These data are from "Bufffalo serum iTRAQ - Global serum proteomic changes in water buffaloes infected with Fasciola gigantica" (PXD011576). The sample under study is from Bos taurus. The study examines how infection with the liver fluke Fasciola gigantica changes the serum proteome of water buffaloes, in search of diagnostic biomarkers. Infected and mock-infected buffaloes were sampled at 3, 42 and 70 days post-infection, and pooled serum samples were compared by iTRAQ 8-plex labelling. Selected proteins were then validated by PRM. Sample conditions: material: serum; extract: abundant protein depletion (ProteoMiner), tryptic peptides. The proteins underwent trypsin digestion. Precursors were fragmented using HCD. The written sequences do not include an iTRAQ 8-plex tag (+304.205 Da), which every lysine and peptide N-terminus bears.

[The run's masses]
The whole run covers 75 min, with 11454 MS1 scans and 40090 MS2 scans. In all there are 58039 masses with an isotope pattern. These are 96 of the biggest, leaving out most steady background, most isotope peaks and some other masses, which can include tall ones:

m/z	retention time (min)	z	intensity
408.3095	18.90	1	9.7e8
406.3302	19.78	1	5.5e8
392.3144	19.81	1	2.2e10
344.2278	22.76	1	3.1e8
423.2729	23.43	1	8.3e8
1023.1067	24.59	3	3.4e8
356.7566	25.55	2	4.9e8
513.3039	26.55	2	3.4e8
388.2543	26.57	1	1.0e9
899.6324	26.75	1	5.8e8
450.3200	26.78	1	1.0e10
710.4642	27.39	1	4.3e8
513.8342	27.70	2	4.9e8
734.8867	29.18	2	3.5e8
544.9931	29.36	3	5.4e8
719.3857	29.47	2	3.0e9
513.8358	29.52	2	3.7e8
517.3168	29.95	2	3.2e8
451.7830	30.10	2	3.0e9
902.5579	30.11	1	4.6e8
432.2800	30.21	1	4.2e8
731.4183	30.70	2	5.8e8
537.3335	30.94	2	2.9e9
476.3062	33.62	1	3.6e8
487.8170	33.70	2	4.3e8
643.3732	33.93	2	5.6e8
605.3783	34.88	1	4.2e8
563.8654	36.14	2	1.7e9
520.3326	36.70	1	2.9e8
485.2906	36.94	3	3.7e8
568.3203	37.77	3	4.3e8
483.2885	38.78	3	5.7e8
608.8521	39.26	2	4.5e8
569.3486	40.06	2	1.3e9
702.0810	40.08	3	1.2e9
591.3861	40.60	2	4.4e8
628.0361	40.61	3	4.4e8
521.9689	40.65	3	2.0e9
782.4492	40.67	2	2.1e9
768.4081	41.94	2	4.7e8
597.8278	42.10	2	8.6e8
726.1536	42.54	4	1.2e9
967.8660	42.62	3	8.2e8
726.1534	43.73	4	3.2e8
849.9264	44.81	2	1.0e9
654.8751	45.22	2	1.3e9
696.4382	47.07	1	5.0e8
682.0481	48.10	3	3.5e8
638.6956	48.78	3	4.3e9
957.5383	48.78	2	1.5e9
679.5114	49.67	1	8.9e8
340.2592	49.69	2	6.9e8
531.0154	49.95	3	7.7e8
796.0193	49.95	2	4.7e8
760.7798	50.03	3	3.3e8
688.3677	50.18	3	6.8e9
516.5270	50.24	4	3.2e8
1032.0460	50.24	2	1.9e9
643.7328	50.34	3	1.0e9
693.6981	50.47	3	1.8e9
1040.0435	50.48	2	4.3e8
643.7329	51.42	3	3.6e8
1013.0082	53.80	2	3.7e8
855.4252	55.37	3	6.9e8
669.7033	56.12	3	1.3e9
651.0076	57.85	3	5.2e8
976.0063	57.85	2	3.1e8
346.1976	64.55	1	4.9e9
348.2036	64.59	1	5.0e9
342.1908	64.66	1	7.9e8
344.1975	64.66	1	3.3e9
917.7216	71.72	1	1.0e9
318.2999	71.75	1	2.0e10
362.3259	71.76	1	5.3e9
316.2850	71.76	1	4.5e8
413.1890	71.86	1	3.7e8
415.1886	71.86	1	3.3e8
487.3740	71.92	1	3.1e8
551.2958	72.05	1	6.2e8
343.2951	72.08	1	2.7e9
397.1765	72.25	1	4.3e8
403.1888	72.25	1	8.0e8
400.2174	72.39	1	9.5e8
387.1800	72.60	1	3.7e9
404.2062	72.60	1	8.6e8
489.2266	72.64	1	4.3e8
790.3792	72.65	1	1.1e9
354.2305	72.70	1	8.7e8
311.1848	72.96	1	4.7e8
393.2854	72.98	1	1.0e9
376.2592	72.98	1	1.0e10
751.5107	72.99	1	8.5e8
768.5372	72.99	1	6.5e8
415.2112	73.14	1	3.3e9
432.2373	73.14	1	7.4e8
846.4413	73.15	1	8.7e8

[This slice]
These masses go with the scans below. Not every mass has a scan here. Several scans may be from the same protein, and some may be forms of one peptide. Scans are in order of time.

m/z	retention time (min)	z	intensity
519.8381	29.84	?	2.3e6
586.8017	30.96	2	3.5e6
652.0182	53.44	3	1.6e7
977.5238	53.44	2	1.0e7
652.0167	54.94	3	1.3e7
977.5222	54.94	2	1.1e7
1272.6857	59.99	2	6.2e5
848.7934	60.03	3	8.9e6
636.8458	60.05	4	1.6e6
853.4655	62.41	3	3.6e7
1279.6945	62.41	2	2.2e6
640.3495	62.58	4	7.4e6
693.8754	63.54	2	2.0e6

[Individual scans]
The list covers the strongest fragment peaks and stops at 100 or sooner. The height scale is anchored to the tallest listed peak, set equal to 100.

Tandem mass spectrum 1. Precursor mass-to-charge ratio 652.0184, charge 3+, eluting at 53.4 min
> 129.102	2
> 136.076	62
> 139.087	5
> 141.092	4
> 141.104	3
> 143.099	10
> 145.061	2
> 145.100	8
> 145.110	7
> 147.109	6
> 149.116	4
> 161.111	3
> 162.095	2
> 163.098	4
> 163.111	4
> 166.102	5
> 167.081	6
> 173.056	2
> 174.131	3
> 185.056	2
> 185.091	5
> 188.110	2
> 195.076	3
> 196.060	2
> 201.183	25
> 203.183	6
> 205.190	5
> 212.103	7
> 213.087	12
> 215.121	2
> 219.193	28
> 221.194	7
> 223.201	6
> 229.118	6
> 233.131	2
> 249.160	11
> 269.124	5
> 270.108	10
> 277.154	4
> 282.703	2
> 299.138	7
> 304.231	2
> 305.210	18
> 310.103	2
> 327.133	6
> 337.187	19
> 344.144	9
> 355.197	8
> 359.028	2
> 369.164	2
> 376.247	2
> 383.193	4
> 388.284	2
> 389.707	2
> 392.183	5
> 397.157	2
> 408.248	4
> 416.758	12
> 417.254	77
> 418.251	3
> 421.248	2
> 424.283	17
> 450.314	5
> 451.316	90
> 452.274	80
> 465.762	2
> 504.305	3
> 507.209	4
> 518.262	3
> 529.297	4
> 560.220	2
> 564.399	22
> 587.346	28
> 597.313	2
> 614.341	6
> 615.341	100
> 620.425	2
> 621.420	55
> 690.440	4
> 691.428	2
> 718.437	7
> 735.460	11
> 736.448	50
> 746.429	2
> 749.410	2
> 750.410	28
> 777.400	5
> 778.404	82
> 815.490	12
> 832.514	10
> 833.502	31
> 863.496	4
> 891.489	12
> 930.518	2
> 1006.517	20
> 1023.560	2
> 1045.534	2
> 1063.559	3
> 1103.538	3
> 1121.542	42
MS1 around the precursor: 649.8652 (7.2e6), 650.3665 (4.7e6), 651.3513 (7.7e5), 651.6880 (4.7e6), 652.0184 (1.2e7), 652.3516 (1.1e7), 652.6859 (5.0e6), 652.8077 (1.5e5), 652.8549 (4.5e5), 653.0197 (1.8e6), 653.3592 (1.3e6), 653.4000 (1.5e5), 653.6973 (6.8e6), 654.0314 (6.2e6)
Peptide call: FYYIDDPDGLK
Confidence: almost certain, 99%
From: Complement C3 (C3, Q2UVX4, Bos taurus)
Peak assignments:
  451.32 y1
  564.40 y2
  282.70 y2 2+
  621.42 y3
  736.45 y4
  833.50 y5
  417.25 y5 2+
  1063.56 y7
  452.27 b1
  615.34 b2
  778.40 b3
  891.49 b4
  1006.52 b5
  1121.54 b6
  718.44 y4-H2O
  815.49 y5-H2O
  408.25 y5-H2O 2+
  930.52 y6-H2O
  465.76 y6-H2O 2+
  1045.53 y7-H2O
  1103.54 b6-H2O
  424.28 a1
  587.35 a2
  750.41 a3
  863.50 a4
  145.06 int. DG-CO
  173.06 int. DG
  185.09 int. DP-CO
  213.09 int. DP
  229.12 int. ID
  249.16 int. YI-CO
  270.11 int. PDG
  277.15 int. YI
  299.14 int. YY-CO
  327.13 int. YY
  344.14 int. IDD
  383.19 int. PDGL
  392.18 int. YID
  507.21 int. YIDD
  136.08 imm. Y
  305.21 tag ion

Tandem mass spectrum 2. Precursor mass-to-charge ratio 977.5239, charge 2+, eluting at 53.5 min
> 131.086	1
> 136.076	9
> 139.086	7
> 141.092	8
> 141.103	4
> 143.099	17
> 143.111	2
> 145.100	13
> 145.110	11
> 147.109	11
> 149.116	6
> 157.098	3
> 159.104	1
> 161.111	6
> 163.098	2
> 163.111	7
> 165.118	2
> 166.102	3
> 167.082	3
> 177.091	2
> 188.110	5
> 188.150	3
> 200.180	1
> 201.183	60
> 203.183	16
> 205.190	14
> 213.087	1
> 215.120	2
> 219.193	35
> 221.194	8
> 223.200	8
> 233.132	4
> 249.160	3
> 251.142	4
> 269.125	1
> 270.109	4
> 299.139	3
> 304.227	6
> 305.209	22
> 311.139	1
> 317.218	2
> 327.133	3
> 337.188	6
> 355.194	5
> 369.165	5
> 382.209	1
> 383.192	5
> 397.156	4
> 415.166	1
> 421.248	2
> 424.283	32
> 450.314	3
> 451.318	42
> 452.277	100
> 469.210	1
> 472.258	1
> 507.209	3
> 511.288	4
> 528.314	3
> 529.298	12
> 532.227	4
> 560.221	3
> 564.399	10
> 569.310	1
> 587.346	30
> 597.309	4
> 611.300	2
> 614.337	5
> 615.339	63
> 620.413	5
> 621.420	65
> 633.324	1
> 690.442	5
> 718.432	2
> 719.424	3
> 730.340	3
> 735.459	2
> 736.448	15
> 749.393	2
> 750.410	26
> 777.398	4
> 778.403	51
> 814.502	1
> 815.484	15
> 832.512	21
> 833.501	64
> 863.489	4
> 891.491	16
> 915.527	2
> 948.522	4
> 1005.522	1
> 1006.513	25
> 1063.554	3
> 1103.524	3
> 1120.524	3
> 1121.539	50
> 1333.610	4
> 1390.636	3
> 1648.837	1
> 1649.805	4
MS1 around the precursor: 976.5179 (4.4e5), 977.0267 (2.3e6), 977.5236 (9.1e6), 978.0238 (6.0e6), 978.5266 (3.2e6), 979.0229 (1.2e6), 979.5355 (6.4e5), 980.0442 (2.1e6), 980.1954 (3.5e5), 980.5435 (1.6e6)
The same neutral mass as scan 1, at another charge and at about the same time. Shared peaks include scan 1's b5, b6, y1, y2, y3, y4, y5 and y7.
Peptide call: FYYIDDPDGLK
Confidence: almost certain, 99%
From: Complement C3 (C3, Q2UVX4, Bos taurus)
Peak assignments:
  451.32 y1
  564.40 y2
  621.42 y3
  736.45 y4
  833.50 y5
  948.52 y6
  1063.55 y7
  452.28 b1
  615.34 b2
  778.40 b3
  891.49 b4
  1006.51 b5
  1121.54 b6
  1333.61 b8
  1390.64 b9
  718.43 y4-H2O
  719.42 y4-NH3
  815.48 y5-H2O
  1103.52 b6-H2O
  424.28 a1
  587.35 a2
  750.41 a3
  863.49 a4
  213.09 int. DP
  270.11 int. PDG
  299.14 int. YY-CO
  327.13 int. YY
  383.19 int. PDGL
  507.21 int. YIDD
  136.08 imm. Y
  305.21 tag ion

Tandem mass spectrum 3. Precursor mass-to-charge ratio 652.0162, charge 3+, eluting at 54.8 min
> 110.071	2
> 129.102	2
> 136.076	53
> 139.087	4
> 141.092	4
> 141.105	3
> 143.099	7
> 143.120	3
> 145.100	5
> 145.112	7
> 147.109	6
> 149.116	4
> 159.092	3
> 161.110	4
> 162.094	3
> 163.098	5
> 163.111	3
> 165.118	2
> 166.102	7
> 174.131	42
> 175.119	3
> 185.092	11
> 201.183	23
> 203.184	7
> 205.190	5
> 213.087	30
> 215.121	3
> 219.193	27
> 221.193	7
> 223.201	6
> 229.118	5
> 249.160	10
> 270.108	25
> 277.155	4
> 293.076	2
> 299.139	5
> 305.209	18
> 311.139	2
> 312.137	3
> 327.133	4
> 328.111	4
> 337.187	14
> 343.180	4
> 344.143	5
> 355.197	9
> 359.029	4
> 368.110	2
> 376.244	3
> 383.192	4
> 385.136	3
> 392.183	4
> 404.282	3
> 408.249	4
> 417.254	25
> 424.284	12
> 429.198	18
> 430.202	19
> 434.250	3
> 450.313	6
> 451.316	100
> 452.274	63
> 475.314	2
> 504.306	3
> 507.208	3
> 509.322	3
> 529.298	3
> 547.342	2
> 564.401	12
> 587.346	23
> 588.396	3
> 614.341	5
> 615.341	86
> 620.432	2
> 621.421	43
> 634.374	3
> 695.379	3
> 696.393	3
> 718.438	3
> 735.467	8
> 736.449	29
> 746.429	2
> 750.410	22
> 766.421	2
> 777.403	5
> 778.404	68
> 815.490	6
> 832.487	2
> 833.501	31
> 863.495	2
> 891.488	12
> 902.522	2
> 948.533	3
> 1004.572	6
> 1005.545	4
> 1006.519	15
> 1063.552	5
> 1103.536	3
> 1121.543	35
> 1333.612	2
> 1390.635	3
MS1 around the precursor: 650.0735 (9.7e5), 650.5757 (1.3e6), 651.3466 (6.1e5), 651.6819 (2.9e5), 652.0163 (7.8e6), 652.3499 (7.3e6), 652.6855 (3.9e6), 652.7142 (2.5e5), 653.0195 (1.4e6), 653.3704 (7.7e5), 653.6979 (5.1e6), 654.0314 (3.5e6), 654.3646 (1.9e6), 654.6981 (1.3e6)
The same neutral mass as scan 2, at another charge. Shared peaks include that scan's b9, y1, y2, y3, y4, y5, y6 and y7.
Peptide call: FYYIDDPDGLK
Confidence: almost certain, 99%
From: Complement C3 (C3, Q2UVX4, Bos taurus)
Peak assignments:
  451.32 y1
  564.40 y2
  621.42 y3
  736.45 y4
  833.50 y5
  417.25 y5 2+
  948.53 y6
  1063.55 y7
  615.34 b2
  778.40 b3
  891.49 b4
  1006.52 b5
  1121.54 b6
  1333.61 b8
  1390.64 b9
  718.44 y4-H2O
  815.49 y5-H2O
  408.25 y5-H2O 2+
  1103.54 b6-H2O
  424.28 a1
  587.35 a2
  750.41 a3
  863.50 a4
  185.09 int. DP-CO
  213.09 int. DP
  229.12 int. ID
  249.16 int. YI-CO
  270.11 int. PDG
  277.16 int. YI
  299.14 int. YY-CO
  327.13 int. YY
  328.11 int. DDP
  344.14 int. IDD
  383.19 int. PDGL
  385.14 int. DPDG
  392.18 int. YID
  507.21 int. YIDD
  136.08 imm. Y
  305.21 tag ion

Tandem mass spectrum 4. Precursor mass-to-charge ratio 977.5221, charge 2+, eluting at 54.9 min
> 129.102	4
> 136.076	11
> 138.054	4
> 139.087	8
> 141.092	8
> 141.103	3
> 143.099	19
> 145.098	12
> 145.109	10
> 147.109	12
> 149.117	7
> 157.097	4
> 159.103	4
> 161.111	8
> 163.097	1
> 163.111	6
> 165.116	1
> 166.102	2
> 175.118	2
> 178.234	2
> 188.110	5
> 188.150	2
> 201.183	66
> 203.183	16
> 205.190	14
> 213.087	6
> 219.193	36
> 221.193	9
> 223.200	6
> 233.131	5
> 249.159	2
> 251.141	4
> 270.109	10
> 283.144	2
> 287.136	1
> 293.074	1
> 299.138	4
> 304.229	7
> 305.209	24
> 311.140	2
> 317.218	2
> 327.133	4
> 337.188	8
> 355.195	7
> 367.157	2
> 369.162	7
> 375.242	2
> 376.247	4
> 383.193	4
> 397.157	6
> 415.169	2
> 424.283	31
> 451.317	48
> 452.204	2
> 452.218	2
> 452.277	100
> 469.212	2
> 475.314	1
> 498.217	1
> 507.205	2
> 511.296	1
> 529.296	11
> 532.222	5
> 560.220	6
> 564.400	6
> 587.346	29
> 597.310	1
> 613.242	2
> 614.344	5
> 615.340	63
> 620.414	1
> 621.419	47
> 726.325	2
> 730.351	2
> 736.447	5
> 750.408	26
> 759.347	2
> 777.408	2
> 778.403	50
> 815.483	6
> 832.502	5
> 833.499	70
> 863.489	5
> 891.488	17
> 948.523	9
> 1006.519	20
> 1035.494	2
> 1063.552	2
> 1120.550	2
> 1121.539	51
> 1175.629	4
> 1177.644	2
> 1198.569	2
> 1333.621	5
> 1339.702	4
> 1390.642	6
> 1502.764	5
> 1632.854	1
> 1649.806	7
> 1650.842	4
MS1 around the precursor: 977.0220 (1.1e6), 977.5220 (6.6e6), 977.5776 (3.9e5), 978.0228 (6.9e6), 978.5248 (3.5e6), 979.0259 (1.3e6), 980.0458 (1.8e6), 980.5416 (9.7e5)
Same neutral mass as scan 3, at another charge and at about the same time. Shared peaks include that scan's b9, y1, y2, y3, y4, y5, y6 and y7.
Peptide call: FYYIDDPDGLK
Confidence: almost certain, 99%
From: Complement C3 (C3, Q2UVX4, Bos taurus)
Peak assignments:
  451.32 y1
  564.40 y2
  621.42 y3
  736.45 y4
  833.50 y5
  948.52 y6
  1063.55 y7
  1339.70 y9
  1502.76 y10
  452.28 b1
  615.34 b2
  778.40 b3
  891.49 b4
  1006.52 b5
  1121.54 b6
  1333.62 b8
  1390.64 b9
  815.48 y5-H2O
  424.28 a1
  587.35 a2
  750.41 a3
  863.49 a4
  213.09 int. DP
  270.11 int. PDG
  299.14 int. YY-CO
  327.13 int. YY
  383.19 int. PDGL
  507.21 int. YIDD
  136.08 imm. Y
  305.21 tag ion

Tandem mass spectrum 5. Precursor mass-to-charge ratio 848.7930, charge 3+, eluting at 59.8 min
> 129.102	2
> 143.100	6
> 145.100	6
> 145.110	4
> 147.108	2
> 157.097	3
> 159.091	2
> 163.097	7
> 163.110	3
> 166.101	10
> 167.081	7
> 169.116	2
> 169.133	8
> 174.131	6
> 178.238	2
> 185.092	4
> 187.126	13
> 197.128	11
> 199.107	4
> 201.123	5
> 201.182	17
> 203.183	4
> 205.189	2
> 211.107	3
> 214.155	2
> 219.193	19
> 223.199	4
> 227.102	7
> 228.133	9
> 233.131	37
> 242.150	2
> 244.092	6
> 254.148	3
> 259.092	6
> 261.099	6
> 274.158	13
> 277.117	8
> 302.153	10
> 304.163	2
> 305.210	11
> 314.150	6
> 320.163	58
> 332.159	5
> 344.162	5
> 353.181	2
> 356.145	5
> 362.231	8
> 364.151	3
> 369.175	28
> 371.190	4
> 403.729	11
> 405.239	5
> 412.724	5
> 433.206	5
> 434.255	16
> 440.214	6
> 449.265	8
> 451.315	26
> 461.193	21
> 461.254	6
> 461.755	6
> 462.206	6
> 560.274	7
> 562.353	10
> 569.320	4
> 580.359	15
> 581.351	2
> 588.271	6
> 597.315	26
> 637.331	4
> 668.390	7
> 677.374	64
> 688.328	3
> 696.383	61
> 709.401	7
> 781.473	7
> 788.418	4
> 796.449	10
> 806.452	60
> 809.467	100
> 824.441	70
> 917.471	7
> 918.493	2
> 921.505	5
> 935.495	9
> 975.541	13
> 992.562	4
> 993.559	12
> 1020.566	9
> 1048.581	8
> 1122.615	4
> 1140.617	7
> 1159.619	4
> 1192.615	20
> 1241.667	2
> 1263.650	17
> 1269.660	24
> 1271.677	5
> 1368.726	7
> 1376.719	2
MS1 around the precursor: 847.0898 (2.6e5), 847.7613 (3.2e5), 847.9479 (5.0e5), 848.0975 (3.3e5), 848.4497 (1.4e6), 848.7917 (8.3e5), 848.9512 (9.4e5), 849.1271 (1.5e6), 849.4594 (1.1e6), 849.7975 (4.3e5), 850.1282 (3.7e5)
Peptide call: EYVLPSFEVQLEPEEK
Confidence: almost certain, 99%
From: Complement C3 (C3, Q2UVX4, Bos taurus)
Peak assignments:
  451.32 y1
  580.36 y2
  709.40 y3
  806.45 y4
  403.73 y4 2+
  935.50 y5
  1048.58 y6
  434.26 b1
  597.32 b2
  696.38 b3
  809.47 b4
  993.56 b6
  1140.62 b7
  1269.66 b8
  1368.73 b9
  562.35 y2-H2O
  1159.62 y7-NH3
  975.54 b6-H2O
  1122.62 b7-H2O
  569.32 a2
  668.39 a3
  781.47 a4
  1241.67 a8
  314.15 int. PSF-H2O
  332.16 int. PSF
  353.18 int. QLE-H2O
  356.15 int. EPE
  364.15 int. SFE
  371.19 int. QLE
  688.33 int. PSFEVQ
  305.21 tag ion

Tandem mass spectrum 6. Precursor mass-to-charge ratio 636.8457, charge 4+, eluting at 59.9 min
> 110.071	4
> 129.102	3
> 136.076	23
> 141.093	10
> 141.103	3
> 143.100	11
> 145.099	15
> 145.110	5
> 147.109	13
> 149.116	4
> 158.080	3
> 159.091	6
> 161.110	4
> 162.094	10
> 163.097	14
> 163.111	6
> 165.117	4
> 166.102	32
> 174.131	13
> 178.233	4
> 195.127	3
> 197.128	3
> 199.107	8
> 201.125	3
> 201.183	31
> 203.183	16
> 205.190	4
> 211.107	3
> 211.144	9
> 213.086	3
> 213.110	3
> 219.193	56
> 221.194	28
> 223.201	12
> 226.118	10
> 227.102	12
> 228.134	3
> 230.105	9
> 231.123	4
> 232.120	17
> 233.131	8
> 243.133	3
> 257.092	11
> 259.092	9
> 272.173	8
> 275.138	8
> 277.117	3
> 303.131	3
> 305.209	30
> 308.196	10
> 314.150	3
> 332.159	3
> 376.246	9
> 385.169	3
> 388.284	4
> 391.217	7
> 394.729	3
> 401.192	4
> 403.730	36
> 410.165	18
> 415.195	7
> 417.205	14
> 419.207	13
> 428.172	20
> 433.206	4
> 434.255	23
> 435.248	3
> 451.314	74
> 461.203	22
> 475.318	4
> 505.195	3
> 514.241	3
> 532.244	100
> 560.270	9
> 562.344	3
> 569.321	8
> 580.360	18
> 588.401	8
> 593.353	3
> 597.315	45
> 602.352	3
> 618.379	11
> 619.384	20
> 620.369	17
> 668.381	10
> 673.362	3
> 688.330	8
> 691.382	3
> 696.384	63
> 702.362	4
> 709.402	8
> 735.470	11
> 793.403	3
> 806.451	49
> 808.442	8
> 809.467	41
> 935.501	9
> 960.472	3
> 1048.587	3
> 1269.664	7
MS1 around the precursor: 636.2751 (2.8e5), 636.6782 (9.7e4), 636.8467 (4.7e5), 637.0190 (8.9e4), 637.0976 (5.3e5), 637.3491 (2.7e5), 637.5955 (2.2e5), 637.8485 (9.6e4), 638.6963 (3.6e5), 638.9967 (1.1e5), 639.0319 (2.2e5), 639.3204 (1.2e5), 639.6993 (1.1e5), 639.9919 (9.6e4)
Same neutral mass as scan 5, in a different charge state and at about the same time. Shared peaks include scan 5's b8, y1, y2, y3, y4, y4 2+, y5 and y6.
Peptide call: EYVLPSFEVQLEPEEK
Confidence: almost certain, 99%
From: Complement C3 (C3, Q2UVX4, Bos taurus)
Peak assignments:
  451.31 y1
  580.36 y2
  709.40 y3
  806.45 y4
  403.73 y4 2+
  935.50 y5
  1048.59 y6
  434.26 b1
  597.32 b2
  696.38 b3
  809.47 b4
  1269.66 b8
  562.34 y2-H2O
  691.38 y3-H2O
  394.73 y4-H2O 2+
  569.32 a2
  668.38 a3
  314.15 int. PSF-H2O
  332.16 int. PSF
  461.20 int. PSFE
  560.27 int. PSFEV
  688.33 int. PSFEVQ
  136.08 imm. Y

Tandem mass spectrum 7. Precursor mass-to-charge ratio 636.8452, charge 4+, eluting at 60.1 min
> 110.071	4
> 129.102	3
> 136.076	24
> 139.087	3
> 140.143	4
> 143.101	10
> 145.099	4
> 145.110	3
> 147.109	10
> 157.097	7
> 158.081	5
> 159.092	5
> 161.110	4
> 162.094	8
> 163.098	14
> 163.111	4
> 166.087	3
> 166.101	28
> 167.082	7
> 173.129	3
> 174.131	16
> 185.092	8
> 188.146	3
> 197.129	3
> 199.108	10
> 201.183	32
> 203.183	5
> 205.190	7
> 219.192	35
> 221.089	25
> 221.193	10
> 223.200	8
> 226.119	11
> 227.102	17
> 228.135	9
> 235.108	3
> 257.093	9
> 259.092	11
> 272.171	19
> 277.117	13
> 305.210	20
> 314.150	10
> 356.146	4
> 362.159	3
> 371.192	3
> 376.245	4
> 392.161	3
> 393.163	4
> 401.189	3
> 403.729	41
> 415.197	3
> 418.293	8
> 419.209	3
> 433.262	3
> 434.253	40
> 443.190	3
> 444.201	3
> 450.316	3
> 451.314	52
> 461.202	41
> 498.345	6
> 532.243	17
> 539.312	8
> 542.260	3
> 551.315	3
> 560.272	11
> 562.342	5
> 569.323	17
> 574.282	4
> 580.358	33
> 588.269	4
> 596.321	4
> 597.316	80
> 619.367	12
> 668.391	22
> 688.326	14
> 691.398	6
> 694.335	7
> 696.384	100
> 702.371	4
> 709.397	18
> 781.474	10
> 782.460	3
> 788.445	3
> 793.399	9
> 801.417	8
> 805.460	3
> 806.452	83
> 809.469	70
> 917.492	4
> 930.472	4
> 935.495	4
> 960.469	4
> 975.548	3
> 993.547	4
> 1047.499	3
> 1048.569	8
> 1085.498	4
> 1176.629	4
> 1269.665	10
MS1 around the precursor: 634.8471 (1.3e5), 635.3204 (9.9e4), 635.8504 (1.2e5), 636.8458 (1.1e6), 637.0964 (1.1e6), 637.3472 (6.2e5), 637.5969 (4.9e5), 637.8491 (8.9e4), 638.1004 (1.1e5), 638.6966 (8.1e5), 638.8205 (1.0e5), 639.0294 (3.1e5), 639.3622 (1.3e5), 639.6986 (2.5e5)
The same precursor as scan 6 and at about the same time. The peaks in common include that scan's b8, y1, y2, y3, y4, y4 2+, y5 and y6.
Peptide call: EYVLPSFEVQLEPEEK
Confidence: almost certain, 99%
From: Complement C3 (C3, Q2UVX4, Bos taurus)
Peak assignments:
  451.31 y1
  580.36 y2
  709.40 y3
  806.45 y4
  403.73 y4 2+
  935.50 y5
  1048.57 y6
  1176.63 y7
  434.25 b1
  597.32 b2
  696.38 b3
  809.47 b4
  993.55 b6
  1269.67 b8
  562.34 y2-H2O
  691.40 y3-H2O
  788.45 y4-H2O
  917.49 y5-H2O
  975.55 b6-H2O
  569.32 a2
  668.39 a3
  781.47 a4
  157.10 int. PS-CO
  167.08 int. PS-H2O
  185.09 int. PS
  199.11 int. EP-CO
  227.10 int. EP
  228.14 int. VQ
  235.11 int. SF
  259.09 int. EE
  277.12 int. FE
  356.15 int. EPE
  371.19 int. QLE
  461.20 int. PSFE
  560.27 int. PSFEV
  688.33 int. PSFEVQ
  136.08 imm. Y
  305.21 tag ion

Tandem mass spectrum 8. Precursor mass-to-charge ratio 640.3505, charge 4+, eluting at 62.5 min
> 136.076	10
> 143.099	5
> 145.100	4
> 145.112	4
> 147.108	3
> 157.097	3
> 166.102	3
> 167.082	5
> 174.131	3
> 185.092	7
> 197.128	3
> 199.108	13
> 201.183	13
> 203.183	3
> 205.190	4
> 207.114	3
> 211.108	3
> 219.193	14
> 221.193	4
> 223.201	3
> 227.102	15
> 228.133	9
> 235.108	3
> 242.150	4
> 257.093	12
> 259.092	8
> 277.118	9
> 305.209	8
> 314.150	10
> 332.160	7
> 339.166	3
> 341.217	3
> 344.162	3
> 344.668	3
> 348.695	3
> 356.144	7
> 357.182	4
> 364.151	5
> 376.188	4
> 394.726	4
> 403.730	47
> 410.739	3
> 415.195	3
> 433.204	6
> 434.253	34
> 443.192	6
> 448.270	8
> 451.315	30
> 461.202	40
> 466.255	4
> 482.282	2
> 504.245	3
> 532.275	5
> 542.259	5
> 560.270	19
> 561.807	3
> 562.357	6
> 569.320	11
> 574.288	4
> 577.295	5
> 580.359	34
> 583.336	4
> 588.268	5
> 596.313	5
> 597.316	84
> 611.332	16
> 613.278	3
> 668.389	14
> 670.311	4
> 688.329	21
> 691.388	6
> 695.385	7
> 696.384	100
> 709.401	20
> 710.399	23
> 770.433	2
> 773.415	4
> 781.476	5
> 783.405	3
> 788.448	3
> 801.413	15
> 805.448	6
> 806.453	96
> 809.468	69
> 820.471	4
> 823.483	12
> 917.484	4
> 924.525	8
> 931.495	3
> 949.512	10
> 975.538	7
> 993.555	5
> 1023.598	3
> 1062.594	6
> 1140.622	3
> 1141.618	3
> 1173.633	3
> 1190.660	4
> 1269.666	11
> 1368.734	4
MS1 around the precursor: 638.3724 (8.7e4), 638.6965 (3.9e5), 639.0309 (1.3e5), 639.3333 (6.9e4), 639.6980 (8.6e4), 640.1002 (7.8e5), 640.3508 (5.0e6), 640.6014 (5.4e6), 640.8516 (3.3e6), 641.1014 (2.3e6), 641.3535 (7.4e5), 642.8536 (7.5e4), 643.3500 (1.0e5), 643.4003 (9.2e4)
Relative to scan 5, this peptide measures about 14.02 Da heavier. The peaks in common include scan 5's b7, b8, b9, y1, y2, y3, y4 and y4 2+. Shifted by that mass: scan 5's y5 to 949.51, y6 to 1062.59.
Peptide call: EYVLPSFEVQLE[Methyl]PEEK
Confidence: highly likely, 90%
From: Complement C3 (C3, Q2UVX4, Bos taurus)
Peak assignments:
  451.32 y1
  580.36 y2
  709.40 y3
  806.45 y4
  403.73 y4 2+
  949.51 y5
  1062.59 y6
  1190.66 y7
  434.25 b1
  597.32 b2
  696.38 b3
  809.47 b4
  993.56 b6
  1140.62 b7
  1269.67 b8
  1368.73 b9
  691.39 y3-H2O
  788.45 y4-H2O
  394.73 y4-H2O 2+
  931.50 y5-H2O
  466.26 y5-H2O 2+
  1173.63 y7-NH3
  975.54 b6-H2O
  569.32 a2
  668.39 a3
  781.48 a4
  157.10 int. PS-CO
  167.08 int. PS-H2O
  185.09 int. PS
  199.11 int. PE-CO
  207.11 int. SF-CO
  227.10 int. PE
  228.13 int. VQ
  235.11 int. SF
  242.15 int. QL
  259.09 int. EE
  277.12 int. FE
  314.15 int. PSF-H2O
  332.16 int. PSF
  341.22 int. VQL
  356.14 int. PEE
  364.15 int. SFE
  376.19 int. FEV
  461.20 int. PSFE
  504.25 int. FEVQ
  560.27 int. PSFEV
  688.33 int. PSFEVQ
  136.08 imm. Y
  305.21 tag ion
  1141.62 b7 isotope

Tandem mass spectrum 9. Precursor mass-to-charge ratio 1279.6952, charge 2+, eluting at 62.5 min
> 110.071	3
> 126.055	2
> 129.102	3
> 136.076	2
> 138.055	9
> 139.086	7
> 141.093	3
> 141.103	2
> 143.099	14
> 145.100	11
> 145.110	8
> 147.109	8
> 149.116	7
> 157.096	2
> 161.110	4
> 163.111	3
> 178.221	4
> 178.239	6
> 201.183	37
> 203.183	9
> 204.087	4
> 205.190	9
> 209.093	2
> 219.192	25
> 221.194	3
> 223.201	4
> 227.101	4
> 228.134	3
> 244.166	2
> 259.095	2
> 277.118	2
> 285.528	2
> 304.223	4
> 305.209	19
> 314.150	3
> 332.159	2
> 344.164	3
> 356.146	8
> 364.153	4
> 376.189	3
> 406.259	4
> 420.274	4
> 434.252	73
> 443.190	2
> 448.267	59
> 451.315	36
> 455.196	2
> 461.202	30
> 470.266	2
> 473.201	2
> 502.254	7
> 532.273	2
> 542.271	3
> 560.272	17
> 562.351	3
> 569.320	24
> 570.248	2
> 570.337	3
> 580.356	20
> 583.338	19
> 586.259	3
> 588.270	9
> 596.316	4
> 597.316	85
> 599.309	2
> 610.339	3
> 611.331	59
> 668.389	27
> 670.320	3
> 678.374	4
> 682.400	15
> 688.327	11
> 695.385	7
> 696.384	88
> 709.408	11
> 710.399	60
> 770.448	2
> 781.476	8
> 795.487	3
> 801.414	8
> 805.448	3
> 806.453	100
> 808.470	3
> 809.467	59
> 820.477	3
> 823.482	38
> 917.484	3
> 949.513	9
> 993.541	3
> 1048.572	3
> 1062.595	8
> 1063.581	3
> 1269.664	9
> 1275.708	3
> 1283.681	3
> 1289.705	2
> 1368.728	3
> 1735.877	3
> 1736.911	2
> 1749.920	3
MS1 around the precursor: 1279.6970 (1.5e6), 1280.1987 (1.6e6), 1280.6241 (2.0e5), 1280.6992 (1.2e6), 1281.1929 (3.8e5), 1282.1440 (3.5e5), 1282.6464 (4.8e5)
Same neutral mass as scan 8, in a different charge state and at about the same time. Recurring here: scan 8's b8, b9, y1, y2, y3, y4, y5 and y6.
Peptide call: EYVLPSFEVQLE[Methyl]PEEK
Confidence: highly likely, 90%
From: Complement C3 (C3, Q2UVX4, Bos taurus)
Peak assignments:
  451.32 y1
  580.36 y2
  709.41 y3
  806.45 y4
  949.51 y5
  1062.60 y6
  1289.71 y8
  1749.92 y12
  434.25 b1
  597.32 b2
  696.38 b3
  809.47 b4
  993.54 b6
  1269.66 b8
  1368.73 b9
  562.35 y2-H2O
  678.37 b3-H2O
  1735.88 b12-NH3
  406.26 a1
  569.32 a2
  668.39 a3
  781.48 a4
  209.09 int. PE-H2O
  227.10 int. PE
  228.13 int. VQ
  277.12 int. FE
  314.15 int. PSF-H2O
  332.16 int. PSF
  356.15 int. PEE
  461.20 int. PSFE
  560.27 int. PSFEV
  688.33 int. PSFEVQ
  136.08 imm. Y
  305.21 tag ion

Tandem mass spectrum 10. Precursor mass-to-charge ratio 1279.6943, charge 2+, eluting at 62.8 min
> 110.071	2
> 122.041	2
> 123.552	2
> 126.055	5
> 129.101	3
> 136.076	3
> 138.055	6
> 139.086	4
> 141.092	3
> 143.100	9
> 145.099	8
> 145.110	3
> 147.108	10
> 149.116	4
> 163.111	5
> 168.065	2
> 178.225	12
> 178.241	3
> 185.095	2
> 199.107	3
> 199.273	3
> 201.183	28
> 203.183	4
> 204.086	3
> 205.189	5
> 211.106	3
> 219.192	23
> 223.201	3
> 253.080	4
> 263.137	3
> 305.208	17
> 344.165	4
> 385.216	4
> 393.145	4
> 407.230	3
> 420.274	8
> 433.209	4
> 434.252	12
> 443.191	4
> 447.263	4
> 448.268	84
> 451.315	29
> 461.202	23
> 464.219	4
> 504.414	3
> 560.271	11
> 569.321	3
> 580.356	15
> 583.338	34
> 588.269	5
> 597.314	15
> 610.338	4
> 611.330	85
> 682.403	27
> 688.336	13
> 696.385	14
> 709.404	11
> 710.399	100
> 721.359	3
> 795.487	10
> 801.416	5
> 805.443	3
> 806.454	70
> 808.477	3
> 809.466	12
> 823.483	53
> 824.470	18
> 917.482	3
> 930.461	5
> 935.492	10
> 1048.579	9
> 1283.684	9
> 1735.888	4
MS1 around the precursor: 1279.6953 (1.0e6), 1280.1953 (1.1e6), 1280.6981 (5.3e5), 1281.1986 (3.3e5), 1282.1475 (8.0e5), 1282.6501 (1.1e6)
Same neutral mass as scan 8, in a different charge state and at about the same time. A modification may sit on another residue here, which would move the fragments between the two sites. Shared peaks include that scan's y1, y2, y3 and y4.
Peptide call: E[Methyl]YVLPSFEVQLEPEEK
Confidence: highly likely, 90%
From: Complement C3 (C3, Q2UVX4, Bos taurus)
Peak assignments:
  451.32 y1
  580.36 y2
  709.40 y3
  806.45 y4
  935.49 y5
  1048.58 y6
  1735.89 y12
  448.27 b1
  611.33 b2
  710.40 b3
  823.48 b4
  1283.68 b8
  917.48 y5-H2O
  420.27 a1
  583.34 a2
  682.40 a3
  795.49 a4
  263.14 int. YV
  461.20 int. PSFE
  560.27 int. PSFEV
  136.08 imm. Y
  305.21 tag ion

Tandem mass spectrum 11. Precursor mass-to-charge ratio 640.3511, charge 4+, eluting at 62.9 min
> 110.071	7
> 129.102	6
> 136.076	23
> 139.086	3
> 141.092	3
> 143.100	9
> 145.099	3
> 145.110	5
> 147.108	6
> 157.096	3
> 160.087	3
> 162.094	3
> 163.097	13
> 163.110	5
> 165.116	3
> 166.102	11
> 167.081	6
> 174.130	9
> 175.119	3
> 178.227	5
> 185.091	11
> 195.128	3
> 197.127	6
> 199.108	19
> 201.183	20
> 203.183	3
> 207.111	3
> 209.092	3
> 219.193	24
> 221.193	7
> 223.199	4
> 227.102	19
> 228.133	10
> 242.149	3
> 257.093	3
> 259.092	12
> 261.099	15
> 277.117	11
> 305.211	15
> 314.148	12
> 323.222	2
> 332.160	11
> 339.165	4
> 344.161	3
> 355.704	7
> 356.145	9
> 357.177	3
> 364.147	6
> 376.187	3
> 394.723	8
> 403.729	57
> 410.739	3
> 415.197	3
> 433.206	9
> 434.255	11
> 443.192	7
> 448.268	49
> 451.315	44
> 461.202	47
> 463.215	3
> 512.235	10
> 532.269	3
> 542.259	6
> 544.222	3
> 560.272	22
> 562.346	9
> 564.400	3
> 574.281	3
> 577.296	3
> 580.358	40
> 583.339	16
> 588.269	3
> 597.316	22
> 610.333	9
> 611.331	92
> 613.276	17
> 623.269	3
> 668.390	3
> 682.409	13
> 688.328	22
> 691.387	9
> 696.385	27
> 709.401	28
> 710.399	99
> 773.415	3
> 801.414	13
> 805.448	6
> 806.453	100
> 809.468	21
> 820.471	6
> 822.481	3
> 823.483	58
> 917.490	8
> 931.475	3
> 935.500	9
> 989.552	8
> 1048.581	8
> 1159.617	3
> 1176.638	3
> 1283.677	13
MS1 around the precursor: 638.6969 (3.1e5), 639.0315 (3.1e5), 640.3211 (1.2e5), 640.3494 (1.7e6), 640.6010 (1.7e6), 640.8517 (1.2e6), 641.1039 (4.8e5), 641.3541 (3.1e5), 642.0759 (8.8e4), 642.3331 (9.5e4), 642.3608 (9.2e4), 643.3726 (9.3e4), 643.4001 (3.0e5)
The same neutral mass as scan 9, in a different charge state and at about the same time. A modification may sit on another residue here, which would move the fragments between the two sites. Shared peaks include that scan's y1, y2, y3 and y4.
Peptide call: E[Methyl]YVLPSFEVQLEPEEK
Confidence: highly likely, 90%
From: Complement C3 (C3, Q2UVX4, Bos taurus)
Peak assignments:
  451.32 y1
  580.36 y2
  709.40 y3
  806.45 y4
  403.73 y4 2+
  935.50 y5
  1048.58 y6
  1176.64 y7
  448.27 b1
  611.33 b2
  710.40 b3
  823.48 b4
  1283.68 b8
  562.35 y2-H2O
  691.39 y3-H2O
  394.72 y4-H2O 2+
  917.49 y5-H2O
  1159.62 y7-NH3
  989.55 b6-H2O
  583.34 a2
  682.41 a3
  157.10 int. PS-CO
  167.08 int. PS-H2O
  185.09 int. PS
  199.11 int. EP-CO
  209.09 int. EP-H2O
  227.10 int. EP
  228.13 int. VQ
  242.15 int. QL
  259.09 int. EE
  277.12 int. FE
  314.15 int. PSF-H2O
  332.16 int. PSF
  339.17 int. EVQ-H2O
  356.15 int. EPE
  357.18 int. EVQ
  364.15 int. SFE
  376.19 int. FEV
  461.20 int. PSFE
  463.22 int. SFEV
  560.27 int. PSFEV
  688.33 int. PSFEVQ
  136.08 imm. Y
  305.21 tag ion

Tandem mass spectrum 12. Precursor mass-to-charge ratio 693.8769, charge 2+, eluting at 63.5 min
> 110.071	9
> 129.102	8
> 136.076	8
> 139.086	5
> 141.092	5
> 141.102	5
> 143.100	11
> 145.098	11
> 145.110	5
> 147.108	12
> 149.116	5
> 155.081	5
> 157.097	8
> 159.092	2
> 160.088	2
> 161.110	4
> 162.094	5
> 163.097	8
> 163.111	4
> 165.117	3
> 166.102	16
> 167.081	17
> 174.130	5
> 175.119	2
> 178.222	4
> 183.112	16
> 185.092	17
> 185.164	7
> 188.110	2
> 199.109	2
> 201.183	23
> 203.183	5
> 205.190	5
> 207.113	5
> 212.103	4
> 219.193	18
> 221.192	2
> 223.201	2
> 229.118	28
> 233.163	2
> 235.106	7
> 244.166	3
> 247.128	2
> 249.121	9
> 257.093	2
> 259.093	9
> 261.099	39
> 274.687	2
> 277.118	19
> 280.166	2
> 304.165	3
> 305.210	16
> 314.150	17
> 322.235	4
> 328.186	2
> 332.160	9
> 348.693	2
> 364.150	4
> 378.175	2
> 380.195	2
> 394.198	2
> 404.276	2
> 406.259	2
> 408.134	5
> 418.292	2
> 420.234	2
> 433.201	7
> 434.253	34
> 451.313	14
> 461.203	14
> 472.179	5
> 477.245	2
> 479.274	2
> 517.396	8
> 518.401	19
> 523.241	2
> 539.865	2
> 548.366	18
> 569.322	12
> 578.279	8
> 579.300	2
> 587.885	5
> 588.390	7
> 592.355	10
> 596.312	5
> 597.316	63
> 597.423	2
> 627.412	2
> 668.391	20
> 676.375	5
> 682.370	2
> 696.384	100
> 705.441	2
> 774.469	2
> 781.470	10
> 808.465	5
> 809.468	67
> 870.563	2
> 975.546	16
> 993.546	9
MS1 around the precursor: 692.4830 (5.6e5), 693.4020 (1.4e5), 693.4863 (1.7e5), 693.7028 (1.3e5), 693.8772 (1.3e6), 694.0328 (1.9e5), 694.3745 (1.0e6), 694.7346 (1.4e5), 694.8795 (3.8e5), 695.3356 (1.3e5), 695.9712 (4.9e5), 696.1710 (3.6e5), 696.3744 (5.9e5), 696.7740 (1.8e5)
Against scan 7, this peptide measures about 1157.61 Da lighter. The peaks in common include scan 7's b1, b2, b3, b4 and b6.
Peptide call: EYVLPSFEV
Confidence: almost certain, 98%
From: Complement C3 (C3, Q2UVX4, Bos taurus)
Peak assignments:
  247.13 y2
  394.20 y3
  578.28 y5
  434.25 b1
  597.32 b2
  696.38 b3
  809.47 b4
  993.55 b6
  229.12 y2-H2O
  579.30 b2-H2O
  975.55 b6-H2O
  406.26 a1
  569.32 a2
  668.39 a3
  781.47 a4
  314.15 int. PSF-H2O
  332.16 int. PSF
  364.15 int. SFE
  461.20 int. PSFE
  136.08 imm. Y
  305.21 tag ion

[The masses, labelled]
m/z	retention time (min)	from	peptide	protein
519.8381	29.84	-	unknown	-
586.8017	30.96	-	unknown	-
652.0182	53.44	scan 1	FYYIDDPDGLK	C3
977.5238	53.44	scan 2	FYYIDDPDGLK	C3
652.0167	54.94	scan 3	FYYIDDPDGLK	C3
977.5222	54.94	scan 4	FYYIDDPDGLK	C3
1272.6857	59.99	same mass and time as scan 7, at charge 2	EYVLPSFEVQLEPEEK	C3
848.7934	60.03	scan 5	EYVLPSFEVQLEPEEK	C3
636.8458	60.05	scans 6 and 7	EYVLPSFEVQLEPEEK	C3
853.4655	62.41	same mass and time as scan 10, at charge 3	E[Methyl]YVLPSFEVQLEPEEK	C3
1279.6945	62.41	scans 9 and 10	E[Methyl]YVLPSFEVQLEPEEK	C3
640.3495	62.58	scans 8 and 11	EYVLPSFEVQLE[Methyl]PEEK	C3
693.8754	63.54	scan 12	EYVLPSFEV	C3

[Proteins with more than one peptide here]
- Scans 1, 2, 3, 4, 5, 6, 7, 8, 9, 10, 11 and 12: 3 peptides of Complement C3 (C3, Q2UVX4, Bos taurus). These scans cover residues 225-251 of its 1661 residues.